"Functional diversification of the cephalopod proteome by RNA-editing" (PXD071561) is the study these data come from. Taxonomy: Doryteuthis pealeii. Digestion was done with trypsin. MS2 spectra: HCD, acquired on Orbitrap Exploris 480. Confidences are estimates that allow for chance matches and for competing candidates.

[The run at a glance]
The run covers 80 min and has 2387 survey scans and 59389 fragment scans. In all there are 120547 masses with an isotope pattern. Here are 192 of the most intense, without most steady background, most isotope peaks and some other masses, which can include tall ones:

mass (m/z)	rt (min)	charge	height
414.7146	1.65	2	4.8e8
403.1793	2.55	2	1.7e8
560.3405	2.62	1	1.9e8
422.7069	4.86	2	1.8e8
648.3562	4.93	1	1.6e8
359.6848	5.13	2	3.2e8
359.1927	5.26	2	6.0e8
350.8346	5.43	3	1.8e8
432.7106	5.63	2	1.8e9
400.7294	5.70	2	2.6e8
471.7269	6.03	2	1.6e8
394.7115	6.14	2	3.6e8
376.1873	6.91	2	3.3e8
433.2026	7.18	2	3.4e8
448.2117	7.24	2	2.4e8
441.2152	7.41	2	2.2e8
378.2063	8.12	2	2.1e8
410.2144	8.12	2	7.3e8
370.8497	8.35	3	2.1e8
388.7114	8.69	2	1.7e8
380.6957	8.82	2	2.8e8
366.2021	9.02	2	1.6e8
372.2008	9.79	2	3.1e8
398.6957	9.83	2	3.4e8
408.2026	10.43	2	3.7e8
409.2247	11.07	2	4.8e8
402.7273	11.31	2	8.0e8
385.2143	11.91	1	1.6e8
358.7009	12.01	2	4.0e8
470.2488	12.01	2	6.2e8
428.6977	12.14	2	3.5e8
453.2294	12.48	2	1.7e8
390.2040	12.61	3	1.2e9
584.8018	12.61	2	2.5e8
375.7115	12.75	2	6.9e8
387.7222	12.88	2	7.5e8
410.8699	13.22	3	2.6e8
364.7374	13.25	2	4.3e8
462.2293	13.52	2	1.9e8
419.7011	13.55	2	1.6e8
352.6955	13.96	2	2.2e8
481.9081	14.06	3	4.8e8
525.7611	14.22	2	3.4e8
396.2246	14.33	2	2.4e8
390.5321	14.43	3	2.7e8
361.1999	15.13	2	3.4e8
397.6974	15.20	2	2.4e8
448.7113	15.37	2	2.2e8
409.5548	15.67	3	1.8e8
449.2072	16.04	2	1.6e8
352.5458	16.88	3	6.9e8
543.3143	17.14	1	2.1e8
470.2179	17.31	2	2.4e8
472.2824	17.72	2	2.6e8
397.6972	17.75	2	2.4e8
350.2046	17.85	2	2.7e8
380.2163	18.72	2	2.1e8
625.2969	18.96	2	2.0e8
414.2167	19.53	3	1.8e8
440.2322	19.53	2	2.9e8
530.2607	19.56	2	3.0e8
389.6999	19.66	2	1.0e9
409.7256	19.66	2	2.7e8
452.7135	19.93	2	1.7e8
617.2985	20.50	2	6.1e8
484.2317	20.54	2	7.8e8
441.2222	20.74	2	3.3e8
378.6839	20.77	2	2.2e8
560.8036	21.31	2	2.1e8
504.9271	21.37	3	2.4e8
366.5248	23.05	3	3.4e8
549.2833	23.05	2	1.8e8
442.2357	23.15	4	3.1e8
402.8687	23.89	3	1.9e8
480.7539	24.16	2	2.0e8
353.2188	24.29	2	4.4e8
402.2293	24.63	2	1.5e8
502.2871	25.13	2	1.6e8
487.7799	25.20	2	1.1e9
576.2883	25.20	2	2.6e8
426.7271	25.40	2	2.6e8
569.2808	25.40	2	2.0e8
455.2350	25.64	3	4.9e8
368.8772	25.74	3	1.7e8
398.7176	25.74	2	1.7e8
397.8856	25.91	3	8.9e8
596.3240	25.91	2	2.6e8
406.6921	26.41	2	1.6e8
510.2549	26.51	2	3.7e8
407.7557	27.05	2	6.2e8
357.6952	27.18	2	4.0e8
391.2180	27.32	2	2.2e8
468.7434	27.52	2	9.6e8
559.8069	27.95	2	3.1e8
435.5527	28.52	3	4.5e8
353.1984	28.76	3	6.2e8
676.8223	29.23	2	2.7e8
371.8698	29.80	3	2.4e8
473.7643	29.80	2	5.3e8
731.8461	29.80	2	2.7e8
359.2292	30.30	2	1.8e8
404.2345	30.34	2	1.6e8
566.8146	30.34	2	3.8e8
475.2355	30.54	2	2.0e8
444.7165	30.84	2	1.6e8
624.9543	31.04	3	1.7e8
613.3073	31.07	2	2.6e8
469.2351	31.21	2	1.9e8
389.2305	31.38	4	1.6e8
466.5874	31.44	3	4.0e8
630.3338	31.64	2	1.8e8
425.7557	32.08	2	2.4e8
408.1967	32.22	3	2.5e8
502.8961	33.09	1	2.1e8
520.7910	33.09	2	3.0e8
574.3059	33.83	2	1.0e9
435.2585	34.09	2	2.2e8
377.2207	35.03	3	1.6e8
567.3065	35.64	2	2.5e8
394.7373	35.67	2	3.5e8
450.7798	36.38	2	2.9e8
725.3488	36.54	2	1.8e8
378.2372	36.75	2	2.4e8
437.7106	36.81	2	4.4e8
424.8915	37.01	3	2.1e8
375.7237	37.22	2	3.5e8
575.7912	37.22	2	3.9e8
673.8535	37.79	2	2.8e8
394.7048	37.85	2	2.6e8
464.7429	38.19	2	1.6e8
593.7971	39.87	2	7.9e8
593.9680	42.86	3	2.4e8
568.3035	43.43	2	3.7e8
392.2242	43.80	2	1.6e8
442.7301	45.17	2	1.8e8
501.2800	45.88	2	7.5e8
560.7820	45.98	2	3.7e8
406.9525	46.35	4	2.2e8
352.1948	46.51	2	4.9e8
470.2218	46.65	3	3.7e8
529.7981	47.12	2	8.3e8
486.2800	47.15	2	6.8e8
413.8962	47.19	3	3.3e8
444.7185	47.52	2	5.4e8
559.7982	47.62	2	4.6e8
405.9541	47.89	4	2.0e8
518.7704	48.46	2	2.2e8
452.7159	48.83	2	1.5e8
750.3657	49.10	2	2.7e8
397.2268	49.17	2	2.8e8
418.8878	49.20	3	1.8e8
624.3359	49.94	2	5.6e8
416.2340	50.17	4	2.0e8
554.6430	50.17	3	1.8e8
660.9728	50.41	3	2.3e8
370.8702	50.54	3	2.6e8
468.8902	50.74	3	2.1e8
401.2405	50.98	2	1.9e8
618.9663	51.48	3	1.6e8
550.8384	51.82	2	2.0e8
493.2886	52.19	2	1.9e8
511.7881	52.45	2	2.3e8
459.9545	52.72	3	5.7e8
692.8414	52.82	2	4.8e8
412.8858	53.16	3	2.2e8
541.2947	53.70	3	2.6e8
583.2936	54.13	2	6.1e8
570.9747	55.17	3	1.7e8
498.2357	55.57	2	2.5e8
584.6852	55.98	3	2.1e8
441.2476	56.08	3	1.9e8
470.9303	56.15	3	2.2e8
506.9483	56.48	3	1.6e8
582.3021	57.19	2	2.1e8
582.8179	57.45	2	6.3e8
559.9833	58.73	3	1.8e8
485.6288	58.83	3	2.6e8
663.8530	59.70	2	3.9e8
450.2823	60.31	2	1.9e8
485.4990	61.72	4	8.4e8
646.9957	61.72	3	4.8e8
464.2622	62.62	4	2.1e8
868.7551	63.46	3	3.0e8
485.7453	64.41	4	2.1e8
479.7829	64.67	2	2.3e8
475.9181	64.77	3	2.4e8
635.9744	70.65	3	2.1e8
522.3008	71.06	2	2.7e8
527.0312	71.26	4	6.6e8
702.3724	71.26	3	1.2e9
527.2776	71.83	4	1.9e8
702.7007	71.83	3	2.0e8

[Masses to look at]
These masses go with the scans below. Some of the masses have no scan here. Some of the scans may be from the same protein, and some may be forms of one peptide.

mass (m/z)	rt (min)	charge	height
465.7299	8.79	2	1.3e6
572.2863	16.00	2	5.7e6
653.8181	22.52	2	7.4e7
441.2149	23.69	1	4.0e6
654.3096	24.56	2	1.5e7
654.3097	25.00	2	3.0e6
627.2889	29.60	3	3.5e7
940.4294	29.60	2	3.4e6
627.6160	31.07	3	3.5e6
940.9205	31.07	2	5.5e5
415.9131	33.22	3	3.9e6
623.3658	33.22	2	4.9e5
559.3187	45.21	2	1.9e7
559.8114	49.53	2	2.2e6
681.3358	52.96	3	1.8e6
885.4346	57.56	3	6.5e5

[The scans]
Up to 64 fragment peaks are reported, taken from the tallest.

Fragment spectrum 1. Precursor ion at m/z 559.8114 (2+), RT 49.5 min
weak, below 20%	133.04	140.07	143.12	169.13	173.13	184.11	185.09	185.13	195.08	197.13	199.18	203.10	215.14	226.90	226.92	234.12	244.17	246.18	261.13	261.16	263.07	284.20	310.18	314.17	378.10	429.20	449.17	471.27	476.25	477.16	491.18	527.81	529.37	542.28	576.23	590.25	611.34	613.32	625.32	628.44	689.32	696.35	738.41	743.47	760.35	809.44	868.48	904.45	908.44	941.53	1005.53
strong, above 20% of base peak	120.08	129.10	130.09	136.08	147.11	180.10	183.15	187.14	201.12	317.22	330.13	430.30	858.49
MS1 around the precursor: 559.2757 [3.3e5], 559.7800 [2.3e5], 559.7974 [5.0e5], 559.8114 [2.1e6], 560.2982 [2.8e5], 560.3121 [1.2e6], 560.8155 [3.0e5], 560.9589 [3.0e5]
Fragment assignments: y1+ +K (147.11); y2+ +V (246.18); y3+ +A (317.22); y4+ +L (430.30); y5+ +V (529.37); y6+ +V (628.44); y7+ +D (743.47); y8+ +N[+0.9840] (858.49); y9+ +M[+15.9949] (1005.53); b2+ +IM[+15.9949] (261.13); b4+ +N[+0.9840]D (491.18); b5+ +V (590.25); b6+ +V (689.32); y1-H2O+ (129.10); y1-NH3+ (130.09); y9-CH4SO+ (941.53); b2-CH4SO+ (197.13); b6-CH4SO+ (625.32); b7-CH4SO+ (738.41); b8-CH4SO+ (809.44); precursor-CH4SO++ (527.81); internal-VLA (284.20); internal-DVV (314.17); internal-N[+0.9840]DV (330.13); internal-M[+15.9949]N[+0.9840]D (378.10); internal-N[+0.9840]DVV (429.20); internal-M[+15.9949]N[+0.9840]DV (477.16)
Candidate: IM[+15.9949]N[+0.9840]DVVLAVK
Estimated probability: 99%
From: Sec1-like protein (O62547, Doryteuthis pealeii)

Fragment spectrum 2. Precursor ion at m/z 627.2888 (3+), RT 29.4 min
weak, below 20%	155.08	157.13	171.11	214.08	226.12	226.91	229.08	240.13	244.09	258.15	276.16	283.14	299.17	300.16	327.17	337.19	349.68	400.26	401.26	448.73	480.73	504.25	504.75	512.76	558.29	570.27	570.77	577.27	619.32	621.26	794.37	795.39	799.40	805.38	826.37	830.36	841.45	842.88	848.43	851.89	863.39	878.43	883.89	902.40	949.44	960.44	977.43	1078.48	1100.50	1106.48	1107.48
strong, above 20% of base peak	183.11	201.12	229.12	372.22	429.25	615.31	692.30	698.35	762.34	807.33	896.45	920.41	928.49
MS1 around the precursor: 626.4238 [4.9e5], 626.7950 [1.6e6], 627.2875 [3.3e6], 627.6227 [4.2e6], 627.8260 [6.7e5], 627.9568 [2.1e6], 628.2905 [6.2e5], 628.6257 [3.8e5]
Fragment assignments: y3+ +PQK (372.22); y4+ +G (429.25); y5+ +E (558.29); y6+ +G (615.31); y7+ +M[+15.9949] (762.34); y8+ +T (863.39); y9+ +P (960.44); y9++ (480.73); y15++ (826.37); y16++ +D (883.89); b2+ +LD (229.12); b3+ +A (300.16); b5+ +YR (619.32); b7+ +AD (805.38); b8+ +D (920.41); y2-NH3+ (258.15); y7-CH4SO+ (698.35); y8-CH4SO+ (799.40); y9-CH4SO+ (896.45); y9-CH4SO++ (448.73); y15-CH4SO++ (794.37); y16-CH4SO++ (851.89); b8-H2O+ (902.40); b10-H2O+ (1100.50); a2+ (201.12); internal-GP (155.08); internal-PQ (226.12); internal-GEG (244.09); internal-GPQ (283.14)
Candidate: LDAYRADDPTM[+15.9949]GEGPQK
Estimated probability: 99%
From: Sec1-like protein (O62547, Doryteuthis pealeii)

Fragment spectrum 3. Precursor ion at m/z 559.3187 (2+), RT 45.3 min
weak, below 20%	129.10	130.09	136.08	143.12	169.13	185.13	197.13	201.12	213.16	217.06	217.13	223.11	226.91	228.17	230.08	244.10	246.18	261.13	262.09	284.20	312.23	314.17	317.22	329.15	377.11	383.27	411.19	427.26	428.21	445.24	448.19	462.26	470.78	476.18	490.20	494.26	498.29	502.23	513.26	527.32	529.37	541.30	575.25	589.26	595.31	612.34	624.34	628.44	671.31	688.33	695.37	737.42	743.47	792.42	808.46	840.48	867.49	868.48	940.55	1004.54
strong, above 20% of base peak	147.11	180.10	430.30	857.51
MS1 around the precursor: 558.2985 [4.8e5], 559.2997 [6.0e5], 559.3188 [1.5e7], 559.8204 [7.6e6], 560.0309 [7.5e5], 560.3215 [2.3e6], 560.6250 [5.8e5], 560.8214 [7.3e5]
Relative to scan 1, this peptide measures about 0.99 Da lighter. Recurring here: that scan's b2+, y1+, y2+, y3+, y4+, y5+, y6+ and y7+. Shifted by that mass: that scan's b4+ to 490.20, b5+ to 589.26, b6+ to 688.33, y8+ to 857.51, y9+ to 1004.54.
Fragment assignments: y1+ +K (147.11); y2+ +V (246.18); y3+ +A (317.22); y4+ +L (430.30); y5+ +V (529.37); y6+ +V (628.44); y7+ +D (743.47); y8+ +N (857.51); y9+ +M[+15.9949] (1004.54); b2+ +IM[+15.9949] (261.13); b4+ +ND (490.20); b5+ +V (589.26); b6+ +V (688.33); y1-H2O+ (129.10); y1-NH3+ (130.09); y2-H2O+ (228.17); y8-NH3+ (840.48); y9-CH4SO+ (940.55); y9-NH3++ (494.26); b2-CH4SO+ (197.13); b6-CH4SO+ (624.34); b6-NH3+ (671.31); b7-CH4SO+ (737.42); b8-CH4SO+ (808.46); precursor-CH4SO++ (527.32); internal-VLA (284.20); internal-VVL (312.23); internal-DVV (314.17); internal-NDV (329.15); internal-M[+15.9949]ND (377.11); internal-VVLA (383.27); internal-DVVL (427.26); internal-NDVV (428.21); internal-M[+15.9949]NDV (476.18)
Candidate: IM[+15.9949]NDVVLAVK
Estimated probability: 99%
From: Sec1-like protein (O62547, Doryteuthis pealeii)

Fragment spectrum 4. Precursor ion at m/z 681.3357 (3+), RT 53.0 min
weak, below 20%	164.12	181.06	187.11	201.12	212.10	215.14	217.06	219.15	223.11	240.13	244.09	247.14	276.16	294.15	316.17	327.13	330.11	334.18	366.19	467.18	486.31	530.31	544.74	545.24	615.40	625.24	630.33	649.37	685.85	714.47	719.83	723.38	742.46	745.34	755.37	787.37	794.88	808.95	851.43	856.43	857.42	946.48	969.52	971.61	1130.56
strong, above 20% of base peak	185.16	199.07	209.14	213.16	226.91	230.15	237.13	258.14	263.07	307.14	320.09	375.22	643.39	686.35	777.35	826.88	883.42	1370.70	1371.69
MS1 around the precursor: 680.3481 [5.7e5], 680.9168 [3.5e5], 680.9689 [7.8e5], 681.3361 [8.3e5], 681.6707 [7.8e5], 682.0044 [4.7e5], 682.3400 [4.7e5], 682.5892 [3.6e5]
Fragment assignments: y2+ +C[+57.0215]K (307.14); y3+ +C[+57.0215] (467.18); y5+ +SA (625.24); b2+ +VL (213.16); a2+ (185.16)
Candidate: VLIVDQLSM[+15.9949]RM[+15.9949]VSAC[+57.0215]C[+57.0215]K
Estimated probability: 40%
From: Sec1-like protein (O62547, Doryteuthis pealeii), if the peptide is right

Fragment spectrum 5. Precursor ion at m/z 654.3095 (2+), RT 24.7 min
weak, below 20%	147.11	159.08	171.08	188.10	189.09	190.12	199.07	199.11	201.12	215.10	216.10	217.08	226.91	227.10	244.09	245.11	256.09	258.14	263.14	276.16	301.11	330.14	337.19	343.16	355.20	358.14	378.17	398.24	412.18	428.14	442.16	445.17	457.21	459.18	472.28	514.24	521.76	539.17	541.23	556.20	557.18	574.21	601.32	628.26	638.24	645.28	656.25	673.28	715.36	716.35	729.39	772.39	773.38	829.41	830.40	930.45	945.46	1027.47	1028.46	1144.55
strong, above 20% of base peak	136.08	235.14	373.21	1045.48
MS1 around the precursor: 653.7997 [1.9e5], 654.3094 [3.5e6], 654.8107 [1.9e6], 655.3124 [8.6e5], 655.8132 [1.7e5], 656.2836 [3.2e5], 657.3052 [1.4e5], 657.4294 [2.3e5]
Fragment assignments: y1+ +K (147.11); y2+ +E (276.16); y3+ +P (373.21); y4+ +V (472.28); y5+ +E (601.32); y6+ +N (715.36); y7+ +G (772.39); y8+ +G (829.41); y9+ +T (930.45); y10+ +N[+0.9840] (1045.48); y11+ +V (1144.55); b2+ +YV (263.14); b3+ +N[+0.9840] (378.17); y2-H2O+ (258.14); y3-H2O+ (355.20); y10-H2O+ (1027.47); y10-NH3+ (1028.46); y10-H2O++ (514.24); a2+ (235.14); internal-TG (159.08); internal-N[+0.9840]T-CO (189.09); internal-N[+0.9840]T-H2O (199.07); internal-PE-CO (199.11); internal-VN[+0.9840] (215.10); internal-TGG (216.10); internal-N[+0.9840]T (217.08); internal-PE (227.10); internal-NE (244.09); internal-GNE (301.11); internal-TGGN (330.14); internal-NEV (343.16); internal-GGNE (358.14); immonium Y (136.08)
Candidate: YVN[+0.9840]TGGNEVPEK
Estimated probability: 99%
From: Sec1-like protein (O62547, Doryteuthis pealeii)

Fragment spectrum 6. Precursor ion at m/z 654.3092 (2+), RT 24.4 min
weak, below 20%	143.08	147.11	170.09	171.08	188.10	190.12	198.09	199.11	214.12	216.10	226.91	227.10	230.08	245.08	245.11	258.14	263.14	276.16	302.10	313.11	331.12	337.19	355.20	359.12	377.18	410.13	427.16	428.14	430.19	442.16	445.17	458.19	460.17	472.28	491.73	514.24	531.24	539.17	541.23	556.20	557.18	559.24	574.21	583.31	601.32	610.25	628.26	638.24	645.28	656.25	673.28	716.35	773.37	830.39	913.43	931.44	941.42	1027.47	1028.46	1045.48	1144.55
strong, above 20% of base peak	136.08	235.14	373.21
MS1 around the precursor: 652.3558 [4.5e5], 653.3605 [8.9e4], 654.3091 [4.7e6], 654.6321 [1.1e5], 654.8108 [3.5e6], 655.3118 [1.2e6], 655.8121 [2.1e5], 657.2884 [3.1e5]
Same precursor as scan 5 and at about the same time. A modification may sit on another residue here, which would move the fragments between the two sites. Shared peaks include scan 5's b2+, y1+, y2+, y3+, y4+, y5+, y10+ and y11+.
Fragment assignments: y1+ +K (147.11); y2+ +E (276.16); y3+ +P (373.21); y4+ +V (472.28); y5+ +E (601.32); y6+ +N[+0.9840] (716.35); y7+ +G (773.37); y8+ +G (830.39); y9+ +T (931.44); y10+ +N (1045.48); y11+ +V (1144.55); b2+ +YV (263.14); b3+ +N (377.18); y2-H2O+ (258.14); y3-H2O+ (355.20); y5-H2O+ (583.31); y9-H2O+ (913.43); y10-H2O+ (1027.47); y10-NH3+ (1028.46); y10-H2O++ (514.24); a2+ (235.14); internal-NT-CO (188.10); internal-NT-H2O (198.09); internal-PE-CO (199.11); internal-VN (214.12); internal-NT (216.10); internal-PE (227.10); internal-GGN[+0.9840] (230.08); internal-N[+0.9840]E (245.08); internal-GN[+0.9840]E (302.10); internal-TGGN[+0.9840] (331.12); internal-GGN[+0.9840]E (359.12); immonium Y (136.08)
Candidate: YVNTGGN[+0.9840]EVPEK
Estimated probability: 99%
From: Sec1-like protein (O62547, Doryteuthis pealeii)

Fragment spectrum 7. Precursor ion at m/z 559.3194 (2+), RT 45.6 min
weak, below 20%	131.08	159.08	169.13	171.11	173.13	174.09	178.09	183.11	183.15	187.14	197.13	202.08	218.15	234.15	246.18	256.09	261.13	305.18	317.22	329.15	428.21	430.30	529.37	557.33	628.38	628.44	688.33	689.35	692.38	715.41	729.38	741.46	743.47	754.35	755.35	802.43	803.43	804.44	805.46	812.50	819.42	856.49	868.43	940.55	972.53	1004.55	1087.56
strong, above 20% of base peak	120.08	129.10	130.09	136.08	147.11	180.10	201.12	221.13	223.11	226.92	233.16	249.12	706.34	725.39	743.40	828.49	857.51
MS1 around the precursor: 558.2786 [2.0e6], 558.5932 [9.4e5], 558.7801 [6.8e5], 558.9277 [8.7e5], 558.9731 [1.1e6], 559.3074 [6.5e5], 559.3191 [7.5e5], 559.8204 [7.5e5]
Same precursor as scan 3 and at about the same time. The peaks in common include scan 3's y2+, y3+, y4+, y5+, y6+, y7+, y8+ and y9+.
Fragment assignments: y1+ +K (147.11); y2+ +V (246.18); y3+ +A (317.22); y4+ +L (430.30); y5+ +V (529.37); y6+ +V (628.44); y7+ +D (743.47); y8+ +N (857.51); y9+ +M[+15.9949] (1004.55); b2+ +IM[+15.9949] (261.13); b6+ (688.33); y1-H2O+ (129.10); y1-NH3+ (130.09); y9-CH4SO+ (940.55); b2-CH4SO+ (197.13)
Candidate: IM[+15.9949]NDVVLAVK
Estimated probability: 99%
From: Sec1-like protein (O62547, Doryteuthis pealeii)

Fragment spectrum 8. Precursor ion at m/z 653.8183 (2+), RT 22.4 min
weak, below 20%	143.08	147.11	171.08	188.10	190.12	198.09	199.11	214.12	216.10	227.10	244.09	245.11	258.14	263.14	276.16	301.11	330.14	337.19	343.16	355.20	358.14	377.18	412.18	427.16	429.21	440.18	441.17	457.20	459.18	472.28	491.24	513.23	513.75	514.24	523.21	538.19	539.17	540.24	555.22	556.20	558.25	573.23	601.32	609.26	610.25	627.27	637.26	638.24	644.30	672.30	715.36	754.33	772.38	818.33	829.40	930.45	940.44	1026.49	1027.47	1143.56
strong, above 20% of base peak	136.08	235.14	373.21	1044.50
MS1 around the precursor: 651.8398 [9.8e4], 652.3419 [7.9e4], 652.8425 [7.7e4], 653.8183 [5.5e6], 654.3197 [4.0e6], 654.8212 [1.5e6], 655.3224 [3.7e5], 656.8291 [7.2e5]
Against scan 6, this peptide measures about 0.98 Da lighter. Recurring here: scan 6's b2+, b3+, y1+, y2+, y3+, y4+ and y5+. Moved by the same mass: that scan's y6+ to 715.36, y7+ to 772.38, y8+ to 829.40, y9+ to 930.45, y10+ to 1044.50.
Fragment assignments: y1+ +K (147.11); y2+ +E (276.16); y3+ +P (373.21); y4+ +V (472.28); y5+ +E (601.32); y6+ +N (715.36); y7+ +G (772.38); y8+ +G (829.40); y9+ +T (930.45); y10+ +N (1044.50); y11+ +V (1143.56); b2+ +YV (263.14); b3+ +N (377.18); y2-H2O+ (258.14); y3-H2O+ (355.20); y10-H2O+ (1026.49); y10-NH3+ (1027.47); y10-H2O++ (513.75); y10-NH3++ (514.24); b8-NH3+ (818.33); a2+ (235.14); internal-NT-CO (188.10); internal-NT-H2O (198.09); internal-PE-CO (199.11); internal-VN (214.12); internal-NT (216.10); internal-PE (227.10); internal-NE (244.09); internal-GNE (301.11); internal-NTGG (330.14); internal-NEV (343.16); internal-GGNE (358.14); immonium Y (136.08)
Candidate: YVNTGGNEVPEK
Estimated probability: 99%
From: Sec1-like protein (O62547, Doryteuthis pealeii)

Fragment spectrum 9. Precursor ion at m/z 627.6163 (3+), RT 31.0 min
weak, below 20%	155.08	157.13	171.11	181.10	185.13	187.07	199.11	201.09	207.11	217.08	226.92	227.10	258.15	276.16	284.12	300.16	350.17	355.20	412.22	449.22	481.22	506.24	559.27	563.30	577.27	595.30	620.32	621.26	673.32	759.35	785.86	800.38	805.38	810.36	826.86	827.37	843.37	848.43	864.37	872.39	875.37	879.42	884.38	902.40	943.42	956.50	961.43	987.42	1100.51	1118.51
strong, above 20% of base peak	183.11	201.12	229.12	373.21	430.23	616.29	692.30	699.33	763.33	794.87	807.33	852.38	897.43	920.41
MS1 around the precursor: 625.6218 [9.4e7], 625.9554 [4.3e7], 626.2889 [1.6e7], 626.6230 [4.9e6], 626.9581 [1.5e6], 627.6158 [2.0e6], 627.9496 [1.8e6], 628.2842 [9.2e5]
Compared with scan 2, the neutral mass is about 0.98 Da heavier. The peaks in common include scan 2's b2+, b3+, b7+ and b8+. Moved by the same mass: scan 2's y3+ to 373.21, y4+ to 430.23, y5+ to 559.27, y6+ to 616.29, y7+ to 763.33.
Fragment assignments: y2+ +Q[+0.9840]K (276.16); y3+ +P (373.21); y4+ +G (430.23); y5+ +E (559.27); y6+ +G (616.29); y7+ +M[+15.9949] (763.33); y8+ +T (864.37); y9+ +P (961.43); y9++ (481.22); y15++ (826.86); y16++ +D (884.38); b2+ +LD (229.12); b3+ +A (300.16); b7+ (805.38); b8+ +D (920.41); b10+ +PT (1118.51); y2-H2O+ (258.15); y3-H2O+ (355.20); y4-H2O+ (412.22); y7-CH4SO+ (699.33); y8-CH4SO+ (800.38); y9-CH4SO+ (897.43); y9-H2O+ (943.42); y9-CH4SO++ (449.22); y15-CH4SO++ (794.87); y16-CH4SO++ (852.38); y16-H2O++ (875.37); b8-H2O+ (902.40); b10-H2O+ (1100.51); a2+ (201.12); internal-GP (155.08); internal-PT-CO (171.11); internal-PT-H2O (181.10); internal-DA (187.07); internal-PT (199.11); internal-PQ[+0.9840] (227.10); internal-EGP (284.12); internal-DAYR (506.24); y15++ iso1 (827.37)
Candidate: LDAYRADDPTM[+15.9949]GEGPQ[+0.9840]K
Estimated probability: 99%
From: Sec1-like protein (O62547, Doryteuthis pealeii)

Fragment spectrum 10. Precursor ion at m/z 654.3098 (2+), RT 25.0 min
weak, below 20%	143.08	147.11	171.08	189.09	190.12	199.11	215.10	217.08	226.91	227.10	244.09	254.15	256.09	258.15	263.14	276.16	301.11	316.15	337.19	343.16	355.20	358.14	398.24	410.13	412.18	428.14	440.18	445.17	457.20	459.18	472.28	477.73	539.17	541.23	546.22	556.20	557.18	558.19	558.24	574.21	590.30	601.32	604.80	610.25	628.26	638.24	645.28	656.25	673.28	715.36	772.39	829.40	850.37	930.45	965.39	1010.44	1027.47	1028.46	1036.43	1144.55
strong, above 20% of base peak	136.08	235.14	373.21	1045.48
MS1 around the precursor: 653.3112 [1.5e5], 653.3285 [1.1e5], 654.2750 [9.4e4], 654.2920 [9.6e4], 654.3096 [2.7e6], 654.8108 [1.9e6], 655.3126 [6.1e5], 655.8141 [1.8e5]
The same precursor as scan 5 and at about the same time. The peaks in common include that scan's y4+, y5+, y6+, y7+, y8+, y9+, y10+ and y11+.
Fragment assignments: y1+ +K (147.11); y2+ +E (276.16); y3+ +P (373.21); y4+ +V (472.28); y5+ +E (601.32); y6+ +N (715.36); y7+ +G (772.39); y8+ +G (829.40); y9+ +T (930.45); y10+ +N[+0.9840] (1045.48); y11+ +V (1144.55); b2+ +YV (263.14); y2-H2O+ (258.15); y3-H2O+ (355.20); y10-H2O+ (1027.47); y10-NH3+ (1028.46); a2+ (235.14); internal-N[+0.9840]T-CO (189.09); internal-PE-CO (199.11); internal-VN[+0.9840] (215.10); internal-N[+0.9840]T (217.08); internal-PE (227.10); internal-NE (244.09); internal-GNE (301.11); internal-VN[+0.9840]T (316.15); internal-NEV (343.16); internal-GGNE (358.14); immonium Y (136.08)
Candidate: YVN[+0.9840]TGGNEVPEK
Estimated probability: 99%
From: Sec1-like protein (O62547, Doryteuthis pealeii)

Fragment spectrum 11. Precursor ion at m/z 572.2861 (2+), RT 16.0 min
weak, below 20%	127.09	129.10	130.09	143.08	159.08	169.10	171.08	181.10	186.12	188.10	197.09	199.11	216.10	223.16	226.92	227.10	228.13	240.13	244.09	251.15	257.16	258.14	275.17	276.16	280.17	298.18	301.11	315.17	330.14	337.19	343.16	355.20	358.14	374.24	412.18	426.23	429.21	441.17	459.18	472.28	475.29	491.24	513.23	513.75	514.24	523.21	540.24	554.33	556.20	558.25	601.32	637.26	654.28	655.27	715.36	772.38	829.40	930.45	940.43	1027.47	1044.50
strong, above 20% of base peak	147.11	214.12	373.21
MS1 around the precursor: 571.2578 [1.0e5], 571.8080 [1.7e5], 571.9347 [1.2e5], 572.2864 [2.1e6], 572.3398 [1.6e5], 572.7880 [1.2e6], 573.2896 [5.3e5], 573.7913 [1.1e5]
Compared with scan 8, this peptide measures about 163.06 Da lighter. Recurring here: that scan's y3+, y4+, y5+, y6+, y7+, y8+, y9+ and y10+. Shifted by that mass: that scan's b3+ to 214.12 (b2+ here).
Fragment assignments: y1+ +K (147.11); y2+ +E (276.16); y3+ +P (373.21); y4+ +V (472.28); y5+ +E (601.32); y6+ +N (715.36); y7+ +G (772.38); y8+ +G (829.40); y9+ +T (930.45); y10+ +N (1044.50); b2+ +VN (214.12); b3+ +T (315.17); b5+ +GG (429.21); y1-H2O+ (129.10); y1-NH3+ (130.09); y2-H2O+ (258.14); y3-H2O+ (355.20); y10-NH3+ (1027.47); y10-H2O++ (513.75); y10-NH3++ (514.24); b2-NH3+ (197.09); b5-NH3+ (412.18); b7-H2O+ (654.28); b7-NH3+ (655.27); a2+ (186.12); internal-TG (159.08); internal-NT-CO (188.10); internal-PE-CO (199.11); internal-NT (216.10); internal-PE (227.10); internal-NE (244.09); internal-GNE (301.11); internal-NTGG (330.14); internal-NEV (343.16); internal-GGNE (358.14)
Candidate: VNTGGNEVPEK
Estimated probability: 99%
From: Sec1-like protein (O62547, Doryteuthis pealeii)

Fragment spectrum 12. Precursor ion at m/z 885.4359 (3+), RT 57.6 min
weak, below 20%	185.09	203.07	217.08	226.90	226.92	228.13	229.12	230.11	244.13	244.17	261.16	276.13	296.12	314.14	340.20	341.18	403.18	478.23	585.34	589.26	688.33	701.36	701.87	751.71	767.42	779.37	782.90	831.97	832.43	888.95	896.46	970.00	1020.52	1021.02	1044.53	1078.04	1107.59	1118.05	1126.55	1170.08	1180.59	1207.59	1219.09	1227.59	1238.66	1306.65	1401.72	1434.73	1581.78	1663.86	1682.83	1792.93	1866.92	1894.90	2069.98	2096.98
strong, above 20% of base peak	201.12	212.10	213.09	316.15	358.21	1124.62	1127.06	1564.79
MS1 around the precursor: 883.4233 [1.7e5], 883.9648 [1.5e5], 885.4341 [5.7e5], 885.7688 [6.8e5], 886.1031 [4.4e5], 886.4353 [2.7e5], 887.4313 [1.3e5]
Fragment assignments: y2+ +NK (261.16); y3+ +P (358.21); y6+ +GGI (585.34); y11+ (1124.62); y12+ +N (1238.66); y13+ +Y (1401.72); y13++ (701.36); y14+ +Y (1564.79); y14++ (782.90); y15+ +V (1663.86); y15++ (832.43); y16++ +Q (896.46); y17++ +F (970.00); y18++ +T (1020.52); y19++ +D (1078.04); y20++ +P (1126.55); y21++ +S (1170.08); y22++ +D (1227.59); b2+ +SL (201.12); b3+ +D (316.15); b4+ +S (403.18); y2-NH3+ (244.13); y3-H2O+ (340.20); y3-NH3+ (341.18); y11-NH3+ (1107.59); y20-NH3++ (1118.05); y22-NH3++ (1219.09); internal-SP (185.09); internal-DS (203.07); internal-NP (212.10); internal-PD (213.09); internal-DT (217.08); internal-QV (228.13); internal-LD (229.12); internal-FQ (276.13); internal-PDT-H2O (296.12); internal-PDT (314.14); internal-PDTFQ (589.26); internal-PDTFQV (688.33); y13++ iso1 (701.87); y18++ iso1 (1021.02); y20++ iso1 (1127.06)
Candidate: SLDSPDTFQVYYNPSRAQGGIPNK
Estimated probability: 99%
From: Sec1-like protein (O62547, Doryteuthis pealeii)

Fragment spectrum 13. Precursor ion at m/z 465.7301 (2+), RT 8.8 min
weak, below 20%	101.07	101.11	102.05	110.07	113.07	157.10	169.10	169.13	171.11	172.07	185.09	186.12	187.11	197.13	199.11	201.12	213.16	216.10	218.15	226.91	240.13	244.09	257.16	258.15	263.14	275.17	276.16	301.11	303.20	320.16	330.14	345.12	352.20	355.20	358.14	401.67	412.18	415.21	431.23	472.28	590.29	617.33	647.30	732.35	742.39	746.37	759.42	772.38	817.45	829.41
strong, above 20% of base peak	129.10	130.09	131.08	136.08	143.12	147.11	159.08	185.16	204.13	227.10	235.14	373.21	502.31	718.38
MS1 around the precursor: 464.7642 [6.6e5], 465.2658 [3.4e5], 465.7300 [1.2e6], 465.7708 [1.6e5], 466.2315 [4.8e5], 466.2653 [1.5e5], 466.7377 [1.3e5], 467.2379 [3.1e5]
Relative to scan 11, this peptide measures about 213.11 Da lighter. Recurring here: that scan's y1+, y2+, y3+, y4+, y7+ and y8+. Shifted by that mass: that scan's b5+ to 216.10 (b3+ here).
Fragment assignments: y1+ +K (147.11); y2+ +E (276.16); y3+ +P (373.21); y4+ +V (472.28); y7+ +GNE (772.38); y8+ +G (829.41); y8++ (415.21); b2+ +TG (159.08); b3+ +G (216.10); b4+ +N (330.14); y1-H2O+ (129.10); y1-NH3+ (130.09); y2-H2O+ (258.15); y3-H2O+ (355.20); a2+ (131.08); internal-GNE (301.11); internal-GGNE (358.14); immonium K (101.11); immonium E (102.05)
Candidate: TGGNEVPEK
Estimated probability: 99%
From: Sec1-like protein (O62547, Doryteuthis pealeii)

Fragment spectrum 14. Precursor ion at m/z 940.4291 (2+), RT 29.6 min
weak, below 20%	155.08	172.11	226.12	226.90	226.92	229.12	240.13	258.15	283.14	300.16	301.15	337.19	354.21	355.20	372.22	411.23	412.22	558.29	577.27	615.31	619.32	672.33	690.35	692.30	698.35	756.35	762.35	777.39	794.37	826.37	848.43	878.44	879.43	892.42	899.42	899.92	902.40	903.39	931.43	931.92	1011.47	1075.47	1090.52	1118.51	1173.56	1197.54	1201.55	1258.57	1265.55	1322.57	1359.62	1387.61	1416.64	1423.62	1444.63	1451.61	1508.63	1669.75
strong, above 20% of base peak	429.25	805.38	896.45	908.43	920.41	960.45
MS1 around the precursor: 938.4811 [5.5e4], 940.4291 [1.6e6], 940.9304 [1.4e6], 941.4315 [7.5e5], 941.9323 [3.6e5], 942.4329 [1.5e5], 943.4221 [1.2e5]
Same neutral mass as scan 2, at another charge and at about the same time. Shared peaks include that scan's b8+, y3+, y4+, y5+, y6+, y7+, y9+ and y15++.
Fragment assignments: y3+ +PQK (372.22); y4+ +G (429.25); y5+ +E (558.29); y6+ +G (615.31); y7+ +M[+15.9949] (762.35); y9+ +PT (960.45); y10+ +D (1075.47); y15++ (826.37); b2+ +LD (229.12); b3+ +A (300.16); b5+ +YR (619.32); b6+ +A (690.35); b7+ +D (805.38); b8+ +D (920.41); b10+ +PT (1118.51); b11+ +M[+15.9949] (1265.55); b12+ +G (1322.57); b13+ +E (1451.61); b14+ +G (1508.63); y2-NH3+ (258.15); y3-H2O+ (354.21); y3-NH3+ (355.20); y4-H2O+ (411.23); y4-NH3+ (412.22); y7-CH4SO+ (698.35); y9-CH4SO+ (896.45); y10-CH4SO+ (1011.47); y12-CH4SO+ (1197.54); y15-CH4SO++ (794.37); b8-H2O+ (902.40); b8-NH3+ (903.39); b11-CH4SO+ (1201.55); b12-CH4SO+ (1258.57); b13-CH4SO+ (1387.61); b14-CH4SO+ (1444.63); b16-CH4SO+ (1669.75); a7+ (777.39); a8+ (892.42); a10+ (1090.52); a13+ (1423.62); precursor-CH4SO++ (908.43); precursor-H2O++ (931.43); precursor-NH3++ (931.92); internal-GP (155.08); internal-PQ (226.12); internal-GPQ (283.14)
Candidate: LDAYRADDPTM[+15.9949]GEGPQK
Estimated probability: 99%
From: Sec1-like protein (O62547, Doryteuthis pealeii)

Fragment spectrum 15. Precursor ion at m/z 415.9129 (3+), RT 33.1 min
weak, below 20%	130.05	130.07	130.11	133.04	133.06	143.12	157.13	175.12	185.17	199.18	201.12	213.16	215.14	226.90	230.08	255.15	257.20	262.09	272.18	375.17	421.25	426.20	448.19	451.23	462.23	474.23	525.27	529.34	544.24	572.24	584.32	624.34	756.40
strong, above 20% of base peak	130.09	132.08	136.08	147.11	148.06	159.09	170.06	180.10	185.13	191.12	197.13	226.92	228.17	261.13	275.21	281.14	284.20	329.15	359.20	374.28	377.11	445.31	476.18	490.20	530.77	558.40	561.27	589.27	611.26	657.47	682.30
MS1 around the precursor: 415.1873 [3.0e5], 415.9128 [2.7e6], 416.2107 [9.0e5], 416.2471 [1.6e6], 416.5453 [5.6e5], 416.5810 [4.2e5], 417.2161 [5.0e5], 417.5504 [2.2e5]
Against scan 7, the neutral mass is about 128.09 Da heavier. Shared peaks include that scan's b2+ and y1+. Moved by the same mass: that scan's y2+ to 374.28 (y3+ here), y3+ to 445.31 (y4+ here), y4+ to 558.40 (y5+ here), y5+ to 657.47 (y6+ here).
Fragment assignments: y1+ +K (147.11); y2+ +K (275.21); y3+ +V (374.28); y4+ +A (445.31); y5+ +L (558.40); y6+ +V (657.47); b2+ +IM[+15.9949] (261.13); b3+ +N (375.17); b4+ +D (490.20); b5+ +V (589.27); y1-NH3+ (130.09); y2-H2O+ (257.20); b2-CH4SO+ (197.13); b4-CH4SO+ (426.20); b5-CH4SO+ (525.27); b5-NH3+ (572.24); b6-CH4SO+ (624.34); a5+ (561.27); internal-VLA (284.20); internal-NDV (329.15); internal-M[+15.9949]ND (377.11); internal-M[+15.9949]NDV (476.18)
Candidate: IM[+15.9949]NDVVLAVKK
Estimated probability: 99%
From: Sec1-like protein (O62547, Doryteuthis pealeii)

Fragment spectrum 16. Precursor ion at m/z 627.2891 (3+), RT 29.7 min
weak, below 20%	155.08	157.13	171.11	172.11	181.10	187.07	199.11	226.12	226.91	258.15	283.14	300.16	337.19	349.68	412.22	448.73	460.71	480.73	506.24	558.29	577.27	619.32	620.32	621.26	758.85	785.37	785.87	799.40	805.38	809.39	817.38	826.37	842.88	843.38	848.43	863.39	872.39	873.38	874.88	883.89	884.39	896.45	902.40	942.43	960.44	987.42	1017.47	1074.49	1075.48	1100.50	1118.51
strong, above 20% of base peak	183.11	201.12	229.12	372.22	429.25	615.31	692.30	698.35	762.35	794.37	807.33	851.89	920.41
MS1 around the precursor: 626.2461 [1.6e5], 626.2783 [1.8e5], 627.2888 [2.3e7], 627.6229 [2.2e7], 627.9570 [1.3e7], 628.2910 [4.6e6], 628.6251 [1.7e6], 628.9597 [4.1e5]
Same precursor as scan 2 and at about the same time. The peaks in common include that scan's y5+, y6+, y7+, y8+, y9+, y9++, y15++ and y16++.
Fragment assignments: y3+ +PQK (372.22); y4+ +G (429.25); y5+ +E (558.29); y6+ +G (615.31); y7+ +M[+15.9949] (762.35); y8+ +T (863.39); y9+ +P (960.44); y9++ (480.73); y10+ +D (1075.48); y15++ (826.37); y16++ +D (883.89); b2+ +LD (229.12); b3+ +A (300.16); b5+ +YR (619.32); b7+ +AD (805.38); b8+ +D (920.41); b8++ (460.71); b9+ +P (1017.47); b10+ +T (1118.51); y2-NH3+ (258.15); y4-NH3+ (412.22); y7-CH4SO+ (698.35); y8-CH4SO+ (799.40); y9-CH4SO+ (896.45); y9-H2O+ (942.43); y9-CH4SO++ (448.73); y15-CH4SO++ (794.37); y16-CH4SO++ (851.89); y16-H2O++ (874.88); b8-H2O+ (902.40); b10-H2O+ (1100.50); a2+ (201.12); internal-GP (155.08); internal-PT-CO (171.11); internal-PT-H2O (181.10); internal-DA (187.07); internal-PT (199.11); internal-PQ (226.12); internal-GPQ (283.14); internal-DAYR (506.24); y16++ iso1 (884.39)
Candidate: LDAYRADDPTM[+15.9949]GEGPQK
Estimated probability: 99%
From: Sec1-like protein (O62547, Doryteuthis pealeii)

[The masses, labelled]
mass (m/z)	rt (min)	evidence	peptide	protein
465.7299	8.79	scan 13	TGGNEVPEK	Sec1-like protein (O62547)
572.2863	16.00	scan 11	VNTGGNEVPEK	Sec1-like protein (O62547)
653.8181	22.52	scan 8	YVNTGGNEVPEK	Sec1-like protein (O62547)
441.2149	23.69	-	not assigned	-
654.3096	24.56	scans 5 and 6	YVN[+0.9840]TGGNEVPEK	Sec1-like protein (O62547)
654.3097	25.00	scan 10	YVN[+0.9840]TGGNEVPEK	Sec1-like protein (O62547)
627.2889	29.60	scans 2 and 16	LDAYRADDPTM[+15.9949]GEGPQK	Sec1-like protein (O62547)
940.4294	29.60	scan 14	LDAYRADDPTM[+15.9949]GEGPQK	Sec1-like protein (O62547)
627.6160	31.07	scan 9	LDAYRADDPTM[+15.9949]GEGPQ[+0.9840]K	Sec1-like protein (O62547)
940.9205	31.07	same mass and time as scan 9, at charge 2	LDAYRADDPTM[+15.9949]GEGPQ[+0.9840]K	Sec1-like protein (O62547)
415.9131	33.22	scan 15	IM[+15.9949]NDVVLAVKK	Sec1-like protein (O62547)
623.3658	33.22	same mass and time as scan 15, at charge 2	IM[+15.9949]NDVVLAVKK	Sec1-like protein (O62547)
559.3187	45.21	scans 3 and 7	IM[+15.9949]NDVVLAVK	Sec1-like protein (O62547)
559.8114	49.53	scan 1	IM[+15.9949]N[+0.9840]DVVLAVK	Sec1-like protein (O62547)
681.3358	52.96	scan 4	VLIVDQLSM[+15.9949]RM[+15.9949]VSAC[+57.0215]C[+57.0215]K (only a guess)	Sec1-like protein (O62547), if the peptide is right
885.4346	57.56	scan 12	SLDSPDTFQVYYNPSRAQGGIPNK	Sec1-like protein (O62547)

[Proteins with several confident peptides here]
- Scans 1, 2, 3, 5, 6, 7, 8, 9, 10, 11, 12, 13, 14, 15 and 16: 7 peptides of Sec1-like protein (O62547, Doryteuthis pealeii). These scans cover residues 11-21, 143-166, 206-222 and 263-274 of its 591 residues. Scan 4 may belong here too.